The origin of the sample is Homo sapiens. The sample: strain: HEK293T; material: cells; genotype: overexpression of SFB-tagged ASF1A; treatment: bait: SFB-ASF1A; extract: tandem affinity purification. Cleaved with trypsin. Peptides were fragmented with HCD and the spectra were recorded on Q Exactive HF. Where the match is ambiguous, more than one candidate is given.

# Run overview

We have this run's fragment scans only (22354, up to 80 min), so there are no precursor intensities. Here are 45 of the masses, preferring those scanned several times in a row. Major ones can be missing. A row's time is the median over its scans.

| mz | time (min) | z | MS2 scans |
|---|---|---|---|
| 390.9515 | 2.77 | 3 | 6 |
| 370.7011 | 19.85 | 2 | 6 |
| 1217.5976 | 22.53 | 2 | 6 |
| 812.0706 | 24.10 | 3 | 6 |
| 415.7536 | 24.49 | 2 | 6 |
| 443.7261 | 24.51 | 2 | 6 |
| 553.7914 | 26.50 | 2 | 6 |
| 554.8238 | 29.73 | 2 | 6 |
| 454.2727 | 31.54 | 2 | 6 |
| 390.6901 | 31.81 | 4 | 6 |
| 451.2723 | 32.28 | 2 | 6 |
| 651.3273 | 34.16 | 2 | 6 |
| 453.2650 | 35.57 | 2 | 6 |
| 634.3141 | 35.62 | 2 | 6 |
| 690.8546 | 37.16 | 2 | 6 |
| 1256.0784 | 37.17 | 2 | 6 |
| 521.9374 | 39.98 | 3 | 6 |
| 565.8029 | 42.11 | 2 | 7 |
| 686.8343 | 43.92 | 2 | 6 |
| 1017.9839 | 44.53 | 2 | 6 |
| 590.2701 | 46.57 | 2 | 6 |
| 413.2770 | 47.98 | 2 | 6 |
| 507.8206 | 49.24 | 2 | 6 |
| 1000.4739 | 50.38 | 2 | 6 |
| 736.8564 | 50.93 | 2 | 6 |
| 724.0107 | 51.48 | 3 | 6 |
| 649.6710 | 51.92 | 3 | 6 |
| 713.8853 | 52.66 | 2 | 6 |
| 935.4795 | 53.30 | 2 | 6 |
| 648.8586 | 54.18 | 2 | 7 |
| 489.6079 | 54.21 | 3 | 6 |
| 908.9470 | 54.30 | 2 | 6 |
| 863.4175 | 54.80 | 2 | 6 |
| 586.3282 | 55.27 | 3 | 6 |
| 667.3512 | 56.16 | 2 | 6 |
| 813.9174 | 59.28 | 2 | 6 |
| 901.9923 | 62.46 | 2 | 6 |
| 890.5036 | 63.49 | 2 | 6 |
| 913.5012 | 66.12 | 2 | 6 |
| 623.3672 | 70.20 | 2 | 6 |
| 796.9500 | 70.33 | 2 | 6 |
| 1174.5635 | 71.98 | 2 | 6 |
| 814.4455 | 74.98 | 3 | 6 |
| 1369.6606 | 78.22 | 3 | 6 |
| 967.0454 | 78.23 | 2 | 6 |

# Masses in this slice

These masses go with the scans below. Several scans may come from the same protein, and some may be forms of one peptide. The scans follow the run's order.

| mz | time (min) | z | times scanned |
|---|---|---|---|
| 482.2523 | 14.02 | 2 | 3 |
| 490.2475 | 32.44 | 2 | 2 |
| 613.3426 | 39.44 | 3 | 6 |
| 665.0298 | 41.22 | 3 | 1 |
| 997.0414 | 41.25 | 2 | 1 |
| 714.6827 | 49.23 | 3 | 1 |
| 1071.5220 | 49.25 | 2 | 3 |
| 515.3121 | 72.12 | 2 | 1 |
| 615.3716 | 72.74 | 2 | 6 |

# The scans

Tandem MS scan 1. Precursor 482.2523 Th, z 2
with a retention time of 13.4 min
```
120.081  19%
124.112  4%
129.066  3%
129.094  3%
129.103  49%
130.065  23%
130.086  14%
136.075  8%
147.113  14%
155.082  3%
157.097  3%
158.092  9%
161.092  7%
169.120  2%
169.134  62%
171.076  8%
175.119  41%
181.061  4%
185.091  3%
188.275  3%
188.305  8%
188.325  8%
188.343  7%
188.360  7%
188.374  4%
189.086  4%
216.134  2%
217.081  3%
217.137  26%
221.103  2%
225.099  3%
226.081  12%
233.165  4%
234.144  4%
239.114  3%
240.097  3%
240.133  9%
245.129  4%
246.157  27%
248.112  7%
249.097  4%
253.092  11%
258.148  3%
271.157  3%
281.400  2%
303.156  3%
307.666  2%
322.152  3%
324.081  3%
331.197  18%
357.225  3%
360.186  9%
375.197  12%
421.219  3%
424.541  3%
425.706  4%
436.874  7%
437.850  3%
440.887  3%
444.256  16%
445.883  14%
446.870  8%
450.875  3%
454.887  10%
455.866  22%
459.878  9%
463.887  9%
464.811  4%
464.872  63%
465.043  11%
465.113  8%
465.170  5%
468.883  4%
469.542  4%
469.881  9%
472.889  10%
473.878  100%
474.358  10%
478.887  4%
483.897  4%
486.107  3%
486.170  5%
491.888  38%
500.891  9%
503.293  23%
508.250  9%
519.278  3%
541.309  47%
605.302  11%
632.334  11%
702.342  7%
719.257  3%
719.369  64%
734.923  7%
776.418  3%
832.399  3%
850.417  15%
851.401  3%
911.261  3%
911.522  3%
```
Leading candidate: LMSEKEAR
Conf.: 99%
Could also be: n/a
Peak annotations: y(6) (719.369), y(1) (175.119), y(2) (246.157), a(2) (217.137), y(4) (503.293), y(7) (850.417), y(3) (375.197), y(5) (632.334), y(6)^2+ (360.186), y(1)-NH3 (158.092), y(6)-NH3 (702.342), b(2) (245.129), y(7)^2+ (425.706), y(7)-H2O (832.399), y(5)-H2O^2+ (307.666)

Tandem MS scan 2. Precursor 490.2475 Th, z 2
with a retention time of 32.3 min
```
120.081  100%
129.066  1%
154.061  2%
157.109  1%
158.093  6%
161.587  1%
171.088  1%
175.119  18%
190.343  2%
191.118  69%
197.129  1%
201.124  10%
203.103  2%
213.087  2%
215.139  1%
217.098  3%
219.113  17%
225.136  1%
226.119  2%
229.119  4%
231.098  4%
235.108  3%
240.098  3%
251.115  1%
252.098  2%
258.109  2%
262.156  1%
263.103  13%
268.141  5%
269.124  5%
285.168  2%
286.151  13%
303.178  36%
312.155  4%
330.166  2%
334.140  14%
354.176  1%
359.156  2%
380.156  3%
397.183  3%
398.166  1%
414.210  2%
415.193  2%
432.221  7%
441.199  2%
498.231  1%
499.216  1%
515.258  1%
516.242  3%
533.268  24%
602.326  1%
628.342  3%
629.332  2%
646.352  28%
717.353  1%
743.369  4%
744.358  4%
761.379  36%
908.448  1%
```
Leading candidate: AFDLTEQR
Conf.: 99%
Could also be: n/a
Peak annotations: Imm-F (120.081), a(2) (191.118), y(6) (761.379), y(2) (303.178), y(5) (646.352), y(4) (533.268), y(1) (175.119), b(2) (219.113), b(3) (334.140), y(2)-NH3 (286.151), internal FD (263.103), internal DL-CO (201.124), y(3) (432.221), y(1)-NH3 (158.093), internal DLT-H2O (312.155), internal DL (229.119), y(6)-NH3 (744.358), y(6)-H2O (743.369), internal TE (231.098), internal EQ-H2O (240.098), internal FD-CO (235.108), y(5)-H2O (628.342), y(4)-NH3 (516.242), internal DLT (330.166), y(2)-H2O (285.168), y(5)-NH3 (629.332), internal TE-CO (203.103), y(3)-H2O (414.210), y(3)-NH3 (415.193), internal TEQ (359.156), internal TE-H2O (213.087), internal EQ (258.109), y(7) (908.448), y(1)-H2O (157.109), internal LT (215.139), internal LT-H2O (197.129), y(4)-H2O (515.258)

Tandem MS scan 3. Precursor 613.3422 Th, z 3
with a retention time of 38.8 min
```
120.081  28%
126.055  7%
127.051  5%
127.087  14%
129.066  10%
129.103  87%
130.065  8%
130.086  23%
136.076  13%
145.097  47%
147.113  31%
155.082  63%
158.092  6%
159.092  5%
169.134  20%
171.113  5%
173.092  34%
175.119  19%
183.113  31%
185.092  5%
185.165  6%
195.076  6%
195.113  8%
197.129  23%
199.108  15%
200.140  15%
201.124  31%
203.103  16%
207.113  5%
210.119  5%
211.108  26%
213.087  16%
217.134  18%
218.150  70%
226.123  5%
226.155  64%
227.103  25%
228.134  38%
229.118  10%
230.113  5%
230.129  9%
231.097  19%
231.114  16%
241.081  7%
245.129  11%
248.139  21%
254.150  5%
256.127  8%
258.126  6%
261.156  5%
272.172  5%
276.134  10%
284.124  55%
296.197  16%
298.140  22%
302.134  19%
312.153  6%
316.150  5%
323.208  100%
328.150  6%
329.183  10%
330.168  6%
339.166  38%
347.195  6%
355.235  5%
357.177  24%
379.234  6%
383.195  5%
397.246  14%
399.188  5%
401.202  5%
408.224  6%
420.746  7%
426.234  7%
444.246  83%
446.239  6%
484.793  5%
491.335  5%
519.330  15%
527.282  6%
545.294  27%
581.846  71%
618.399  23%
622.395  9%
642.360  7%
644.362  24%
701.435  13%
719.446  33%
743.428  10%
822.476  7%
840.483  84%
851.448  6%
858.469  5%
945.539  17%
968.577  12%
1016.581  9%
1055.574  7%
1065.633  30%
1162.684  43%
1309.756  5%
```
Leading candidate: ATEVQFPPKPVVTPEAK
Conf.: 99%
Could also be: n/a
Peak annotations: internal PPK (323.208), y(1)-H2O (129.103), y(8) (840.483), y(4) (444.246), y(11)^2+ (581.846), y(2) (218.150), internal PK (226.155), b(2)-H2O (155.082), b(3)-H2O (284.124), a(2) (145.097), y(11) (1162.684), internal VQ (228.134), internal EVQ-H2O (339.166), b(2) (173.092), y(1) (147.113), y(2)-NH3 (201.124), y(10) (1065.633), Imm-F (120.081), y(5) (545.294), internal EV-H2O (211.108), internal PE (227.103), internal EVQ (357.177), y(6) (644.362), internal PV (197.129), y(1)-NH3 (130.086), internal PPKPVV (618.399), internal PEA (298.140), internal QF-CO (248.139), internal PV-CO (169.134), b(3) (302.134), internal TE (231.097), internal FP-CO (217.134), internal TE-H2O (213.087), internal TE-CO (203.103), internal PVV (296.197), y(2)-H2O (200.140), internal PPKPV (519.330), internal TP (199.108), internal PVVT (397.246), y(9) (968.577), internal FP (245.129), internal EV (229.118), internal QF (276.134), y(3)-H2O (329.183), y(7) (743.428), internal PKPVVT (622.395), internal PP (195.113), y(8)^2+ (420.746), y(8)-H2O (822.476), y(4)-H2O (426.234), y(5)-H2O (527.282), y(3)-NH3 (330.168), internal TPE (328.150), y(3) (347.195), b(4)-H2O (383.195), internal TP-CO (171.113), internal TPEA (399.188), y(12) (1309.756), y(9)^2+ (484.793), b(4) (401.202)

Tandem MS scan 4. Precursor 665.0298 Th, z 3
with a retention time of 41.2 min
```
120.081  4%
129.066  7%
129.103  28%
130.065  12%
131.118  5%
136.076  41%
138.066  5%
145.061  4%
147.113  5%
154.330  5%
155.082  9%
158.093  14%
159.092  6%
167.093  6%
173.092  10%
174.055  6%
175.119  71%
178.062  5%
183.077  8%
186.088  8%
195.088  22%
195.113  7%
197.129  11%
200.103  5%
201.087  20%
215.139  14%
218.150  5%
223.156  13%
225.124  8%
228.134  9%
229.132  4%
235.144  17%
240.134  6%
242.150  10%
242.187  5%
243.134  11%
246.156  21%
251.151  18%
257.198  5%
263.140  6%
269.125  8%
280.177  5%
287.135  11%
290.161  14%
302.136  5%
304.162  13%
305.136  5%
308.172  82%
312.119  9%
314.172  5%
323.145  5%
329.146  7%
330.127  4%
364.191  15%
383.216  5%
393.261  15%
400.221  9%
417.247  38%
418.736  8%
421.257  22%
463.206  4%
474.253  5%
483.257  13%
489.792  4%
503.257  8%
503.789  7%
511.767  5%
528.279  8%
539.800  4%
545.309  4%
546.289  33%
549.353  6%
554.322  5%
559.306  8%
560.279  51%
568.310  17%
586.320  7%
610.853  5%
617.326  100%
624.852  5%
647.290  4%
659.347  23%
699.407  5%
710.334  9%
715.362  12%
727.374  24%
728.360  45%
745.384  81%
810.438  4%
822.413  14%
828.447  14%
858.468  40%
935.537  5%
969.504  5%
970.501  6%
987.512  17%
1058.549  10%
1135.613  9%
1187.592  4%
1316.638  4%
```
Leading candidate: LGHLKKEEAEIQAELER
Conf.: 99%
Could also be: n/a
Peak annotations: y(5) (617.326), b(3) (308.172), y(6) (745.384), y(1) (175.119), y(6)-NH3 (728.360), y(7) (858.468), y(3) (417.247), y(4) (546.289), y(6)-H2O (727.374), internal GH (195.088), b(4) (421.257), internal EA (201.087), internal HL (251.151), b(10)^2+ (568.310), y(8) (987.512), y(6)-H2O^2+ (364.191), a(4) (393.261), y(1)-NH3 (158.093), b(3)-H2O (290.161), internal EI-CO (215.139), internal HL-CO (223.156), y(2) (304.162), internal EI (243.134), y(2)-NH3 (287.135), y(9) (1058.549), internal IQ (242.150), internal EA-CO (173.092), y(3)-NH3 (400.221), b(10) (1135.613), y(4)-H2O (528.279), b(10)-H2O^2+ (559.306), internal EI-H2O (225.124), internal EA-H2O (183.077), internal QAE (329.146), b(9)^2+ (503.789), b(5) (549.353), internal GH-CO (167.093), y(8)-H2O iso1 (970.501), internal QA (200.103), internal KK (257.198), y(8)-H2O (969.504), b(8) (935.537), a(3) (280.177), internal AEI (314.172), b(11)^2+ (624.852), internal LK (242.187), y(10) (1187.592), y(11) (1316.638)

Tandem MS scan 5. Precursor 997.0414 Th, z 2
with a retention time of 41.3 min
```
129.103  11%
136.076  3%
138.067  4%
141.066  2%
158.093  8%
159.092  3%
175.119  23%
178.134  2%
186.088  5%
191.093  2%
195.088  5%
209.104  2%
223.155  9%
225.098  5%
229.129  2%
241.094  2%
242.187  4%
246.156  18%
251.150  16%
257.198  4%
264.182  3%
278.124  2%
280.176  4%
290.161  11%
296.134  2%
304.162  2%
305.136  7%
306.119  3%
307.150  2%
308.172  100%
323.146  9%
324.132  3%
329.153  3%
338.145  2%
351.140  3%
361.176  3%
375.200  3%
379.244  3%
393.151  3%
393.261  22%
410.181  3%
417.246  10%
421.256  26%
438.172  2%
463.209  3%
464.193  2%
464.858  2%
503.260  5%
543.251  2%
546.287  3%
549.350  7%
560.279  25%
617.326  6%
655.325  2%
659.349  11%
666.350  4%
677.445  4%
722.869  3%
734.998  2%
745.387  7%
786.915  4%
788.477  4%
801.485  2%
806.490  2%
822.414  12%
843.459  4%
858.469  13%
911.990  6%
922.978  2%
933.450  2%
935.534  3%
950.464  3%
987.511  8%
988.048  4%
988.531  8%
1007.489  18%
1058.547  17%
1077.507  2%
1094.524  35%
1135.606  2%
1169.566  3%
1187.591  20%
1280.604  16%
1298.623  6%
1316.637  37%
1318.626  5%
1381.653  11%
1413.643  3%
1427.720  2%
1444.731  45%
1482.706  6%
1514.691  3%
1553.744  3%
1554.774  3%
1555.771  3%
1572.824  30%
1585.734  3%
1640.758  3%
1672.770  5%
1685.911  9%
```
The same neutral mass as scan 4, at another charge and at about the same time. Recurring here: scan 4's y(4), y(5), y(6), y(7), y(8), y(9), y(10) and y(11).
Leading candidate: LGHLKKEEAEIQAELER
Conf.: 99%
Could also be: n/a
Peak annotations: b(3) (308.172), y(12) (1444.731), y(11) (1316.637), y(13) (1572.824), b(4) (421.256), y(1) (175.119), a(4) (393.261), y(10) (1187.591), y(9) (1058.547), internal HL (251.150), y(7) (858.469), b(3)-H2O (290.161), y(3) (417.246), y(14) (1685.911), internal HL-CO (223.155), y(8) (987.511), precursor-NH3^2+ (988.531), y(1)-NH3 (158.093), b(5) (549.350), y(6) (745.387), y(15)^2+ (911.990), y(5) (617.326), y(11)-H2O (1298.623), internal GH (195.088), b(6) (677.445), b(7)-H2O (788.477), y(14)^2+ (843.459), y(13)^2+ (786.915), internal KK (257.198), internal LK (242.187), a(3) (280.176), b(8) (935.534), internal HLK (379.244), y(12)^2+ (722.869), y(4) (546.287), b(7) (806.490), b(10) (1135.606), y(2) (304.162)

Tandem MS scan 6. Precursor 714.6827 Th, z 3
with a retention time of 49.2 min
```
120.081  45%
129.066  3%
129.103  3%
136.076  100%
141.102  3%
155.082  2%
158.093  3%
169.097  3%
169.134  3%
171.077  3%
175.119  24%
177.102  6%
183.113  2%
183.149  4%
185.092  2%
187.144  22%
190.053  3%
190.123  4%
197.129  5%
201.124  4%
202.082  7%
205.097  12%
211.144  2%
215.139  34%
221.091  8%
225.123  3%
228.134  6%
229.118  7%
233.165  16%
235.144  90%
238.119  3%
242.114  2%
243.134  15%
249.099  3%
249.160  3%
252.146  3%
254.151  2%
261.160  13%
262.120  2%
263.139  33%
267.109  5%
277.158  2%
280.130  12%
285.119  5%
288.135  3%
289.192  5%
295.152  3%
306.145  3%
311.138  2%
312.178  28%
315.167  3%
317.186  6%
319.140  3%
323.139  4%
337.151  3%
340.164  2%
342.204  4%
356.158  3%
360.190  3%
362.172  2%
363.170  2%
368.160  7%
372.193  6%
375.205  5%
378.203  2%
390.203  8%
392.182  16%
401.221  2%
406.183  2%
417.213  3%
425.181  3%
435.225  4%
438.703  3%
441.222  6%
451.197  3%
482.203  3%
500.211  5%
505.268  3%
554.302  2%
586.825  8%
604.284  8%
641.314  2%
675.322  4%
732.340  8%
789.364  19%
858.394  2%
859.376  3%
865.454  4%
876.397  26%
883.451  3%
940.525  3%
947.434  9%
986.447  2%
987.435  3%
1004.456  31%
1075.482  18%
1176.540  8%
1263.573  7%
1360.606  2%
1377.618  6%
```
Leading candidate: YVELFLNSTAGASGGAYEHR
Conf.: 99%
Could also be: n/a
Peak annotations: Imm-Y (136.076), a(2) (235.144), Imm-F (120.081), internal EL-CO (215.139), b(2) (263.139), y(10) (1004.456), y(2) (312.178), y(8) (876.397), y(1) (175.119), y(7) (789.364), b(3) (392.182), internal LF-CO (233.165), internal EL (243.134), internal LF (261.160), y(9) (947.434), y(4) (604.284), internal ELF (390.203), y(6) (732.340), y(12) (1176.540), internal VE (229.118), y(13) (1263.573), internal NS (202.082), y(3) (441.222), y(14) (1377.618), internal LN (228.134), internal ELF-H2O (372.193), internal EH (267.109), internal FLN (375.205), y(5) (675.322), internal VEL (342.204), internal VE-CO (201.124), b(4) (505.268), y(2)-NH3 (295.152), y(1)-NH3 (158.093), y(10)-NH3 (987.435), internal EL-H2O (225.123), internal LNS (315.167), internal EH-H2O (249.099), y(8)-NH3 (859.376), internal AG (129.066), y(8)^2+ (438.703), y(8)-H2O (858.394), y(10)-H2O (986.447)

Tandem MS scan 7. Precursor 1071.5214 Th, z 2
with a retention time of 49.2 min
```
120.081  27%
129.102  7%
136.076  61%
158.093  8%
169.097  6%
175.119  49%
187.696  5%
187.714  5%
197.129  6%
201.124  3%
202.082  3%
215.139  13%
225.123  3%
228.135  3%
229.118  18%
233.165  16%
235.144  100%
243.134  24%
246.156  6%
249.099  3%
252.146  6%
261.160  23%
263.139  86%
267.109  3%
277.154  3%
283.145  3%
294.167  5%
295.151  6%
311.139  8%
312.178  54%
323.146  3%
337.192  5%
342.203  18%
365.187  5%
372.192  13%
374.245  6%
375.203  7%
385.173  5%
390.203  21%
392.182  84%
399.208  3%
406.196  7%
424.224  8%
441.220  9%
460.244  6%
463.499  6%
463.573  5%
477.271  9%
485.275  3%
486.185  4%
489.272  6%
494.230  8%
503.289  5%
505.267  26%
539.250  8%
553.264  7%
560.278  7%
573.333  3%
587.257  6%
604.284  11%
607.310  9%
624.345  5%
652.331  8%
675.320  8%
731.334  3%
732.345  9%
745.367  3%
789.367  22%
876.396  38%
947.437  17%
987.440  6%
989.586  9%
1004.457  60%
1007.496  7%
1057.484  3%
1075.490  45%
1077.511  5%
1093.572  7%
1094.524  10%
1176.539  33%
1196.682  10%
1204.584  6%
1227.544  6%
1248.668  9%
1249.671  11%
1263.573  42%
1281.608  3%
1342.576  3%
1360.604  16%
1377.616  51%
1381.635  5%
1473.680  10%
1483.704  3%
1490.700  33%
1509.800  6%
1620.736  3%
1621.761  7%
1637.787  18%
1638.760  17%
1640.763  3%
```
The same neutral mass as scan 6, at another charge and at about the same time. The peaks in common include that scan's y(6), y(7), y(8), y(9), y(10), y(12), y(13) and y(14).
Leading candidate: YVELFLNSTAGASGGAYEHR
Conf.: 99%
Could also be: n/a
Peak annotations: a(2) (235.144), b(2) (263.139), b(3) (392.182), Imm-Y (136.076), y(10) (1004.457), y(2) (312.178), y(14) (1377.616), y(1) (175.119), y(11) (1075.490), y(13) (1263.573), y(8) (876.396), y(12) (1176.539), y(15) (1490.700), Imm-F (120.081), b(4) (505.267), internal EL (243.134), internal LF (261.160), y(7) (789.367), internal ELF (390.203), internal VEL (342.203), internal VE (229.118), y(9) (947.437), internal LF-CO (233.165), internal EL-CO (215.139), internal ELF-H2O (372.192), y(4) (604.284), y(15)-NH3 (1473.680), y(3) (441.220), a(4) (477.271), y(6) (732.345), b(5) (652.331), y(1)-NH3 (158.093), y(5) (675.320), internal FLN (375.203), y(2)-NH3 (295.151), internal VELF (489.272), internal LFL (374.245), y(4)-NH3 (587.257), internal ELFL (503.289), y(2)-H2O (294.167), internal NS (202.082), internal LN (228.135), internal EL-H2O (225.123), y(11)-H2O (1057.484), internal VE-CO (201.124), internal EH (267.109), y(16)-NH3 (1620.736), internal EH-H2O (249.099)

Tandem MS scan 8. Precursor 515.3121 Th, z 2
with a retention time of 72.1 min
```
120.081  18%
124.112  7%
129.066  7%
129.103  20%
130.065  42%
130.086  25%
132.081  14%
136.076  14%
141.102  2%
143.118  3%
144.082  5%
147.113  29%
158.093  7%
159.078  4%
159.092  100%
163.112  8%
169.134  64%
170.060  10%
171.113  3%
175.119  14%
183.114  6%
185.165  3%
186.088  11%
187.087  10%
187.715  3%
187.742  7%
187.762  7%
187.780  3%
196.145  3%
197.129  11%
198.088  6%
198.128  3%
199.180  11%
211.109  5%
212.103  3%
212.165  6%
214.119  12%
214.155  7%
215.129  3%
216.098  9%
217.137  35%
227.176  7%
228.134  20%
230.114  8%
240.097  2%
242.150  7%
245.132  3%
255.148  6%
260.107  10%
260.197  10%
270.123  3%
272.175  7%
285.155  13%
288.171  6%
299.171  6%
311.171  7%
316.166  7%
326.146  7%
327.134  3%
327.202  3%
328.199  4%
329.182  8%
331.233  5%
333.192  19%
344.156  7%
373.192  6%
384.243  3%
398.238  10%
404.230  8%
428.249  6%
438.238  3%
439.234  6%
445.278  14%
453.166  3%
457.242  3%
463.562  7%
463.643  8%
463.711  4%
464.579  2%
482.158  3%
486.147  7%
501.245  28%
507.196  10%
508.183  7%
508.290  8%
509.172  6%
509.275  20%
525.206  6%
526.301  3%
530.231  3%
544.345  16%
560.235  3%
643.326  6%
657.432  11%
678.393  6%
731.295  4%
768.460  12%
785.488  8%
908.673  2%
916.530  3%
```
Leading candidate: IMQIVNALK
Conf.: 99%
Could also be: n/a
Peak annotations: a(2) (217.137), y(1) (147.113), y(1)-NH3 (130.086), y(1)-H2O (129.103), y(5) (544.345), y(4) (445.278), y(7)-NH3 (768.460), y(6) (657.432), y(2) (260.197), y(7) (785.488), y(4)-NH3 (428.249), b(3) (373.192), y(3) (331.233), b(2) (245.132), y(8) (916.530)

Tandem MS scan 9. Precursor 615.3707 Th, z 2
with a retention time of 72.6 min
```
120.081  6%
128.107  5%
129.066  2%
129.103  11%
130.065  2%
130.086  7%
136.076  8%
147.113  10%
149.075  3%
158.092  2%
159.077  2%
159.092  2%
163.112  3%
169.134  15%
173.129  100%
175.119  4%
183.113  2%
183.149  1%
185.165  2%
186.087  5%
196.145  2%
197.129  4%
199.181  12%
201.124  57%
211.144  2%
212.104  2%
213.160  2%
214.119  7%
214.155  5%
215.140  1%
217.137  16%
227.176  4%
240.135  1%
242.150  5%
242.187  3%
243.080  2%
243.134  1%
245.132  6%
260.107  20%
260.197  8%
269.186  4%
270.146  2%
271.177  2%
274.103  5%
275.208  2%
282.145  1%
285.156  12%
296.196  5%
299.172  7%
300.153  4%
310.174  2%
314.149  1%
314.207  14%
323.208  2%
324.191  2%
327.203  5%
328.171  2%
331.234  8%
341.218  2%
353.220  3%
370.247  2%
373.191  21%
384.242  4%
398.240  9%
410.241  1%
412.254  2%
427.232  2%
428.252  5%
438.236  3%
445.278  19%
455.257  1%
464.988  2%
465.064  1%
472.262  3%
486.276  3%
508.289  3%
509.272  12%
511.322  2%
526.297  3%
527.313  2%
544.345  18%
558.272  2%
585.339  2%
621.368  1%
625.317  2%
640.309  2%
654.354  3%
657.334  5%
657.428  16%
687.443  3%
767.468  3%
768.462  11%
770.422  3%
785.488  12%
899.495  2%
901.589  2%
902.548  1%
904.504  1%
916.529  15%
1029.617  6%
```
Compared with scan 8, this peptide measures about 200.12 Da heavier. Shared peaks include that scan's y(1), y(2), y(3), y(4), y(5), y(6), y(7) and y(8).
Leading candidate: SIIMQIVNALK
Conf.: 99%
Could also be: n/a
Peak annotations: a(2) (173.129), b(2) (201.124), internal IMQ (373.191), internal MQ (260.107), y(4) (445.278), y(5) (544.345), internal IM-CO (217.137), y(6) (657.428), y(8) (916.529), b(3) (314.207), y(7) (785.488), internal VNA (285.156), internal II-CO (199.181), y(7)-NH3 (768.462), y(1)-H2O (129.103), y(1) (147.113), internal IVNA (398.240), y(3) (331.234), y(2) (260.197), internal VN (214.119), y(1)-NH3 (130.086), internal NAL (299.172), internal IM (245.132), y(9) (1029.617), internal QI (242.150), internal IVN (327.203), internal NA (186.087), y(4)-NH3 (428.252), internal QI-CO (214.155), b(3)-H2O (296.196), internal II (227.176), y(2)-H2O (242.187), internal MQIV (472.262), internal IIMQ (486.276), internal QIV (341.218), internal NA-CO (158.092), internal IV (213.160), internal IV-CO (185.165), b(8) (899.495), b(2)-H2O (183.113)

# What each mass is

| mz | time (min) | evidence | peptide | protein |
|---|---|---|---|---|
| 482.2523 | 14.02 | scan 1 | LMSEKEAR | TLK2 (or a close relative) |
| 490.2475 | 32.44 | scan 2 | AFDLTEQR | TLK2 |
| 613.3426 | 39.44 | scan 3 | ATEVQFPPKPVVTPEAK | TLK2 |
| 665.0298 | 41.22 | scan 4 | LGHLKKEEAEIQAELER | TLK2 (or a close relative) |
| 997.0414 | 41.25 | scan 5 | LGHLKKEEAEIQAELER | TLK2 (or a close relative) |
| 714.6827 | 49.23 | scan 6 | YVELFLNSTAGASGGAYEHR | HNRNPH1 |
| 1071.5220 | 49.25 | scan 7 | YVELFLNSTAGASGGAYEHR | HNRNPH1 |
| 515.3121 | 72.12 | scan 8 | IMQIVNALK | TLK2 |
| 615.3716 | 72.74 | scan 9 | SIIMQIVNALK | TLK2 |

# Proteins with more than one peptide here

- Scans 1, 2, 3, 4, 5, 8 and 9: 6 peptides of Serine/threonine-protein kinase tousled-like 2 (TLK2, Q86UE8). These scans cover residues 413-429, 479-486, 561-579 and 699-715 of its 772 residues. 2 of the peptides could also come from a close relative.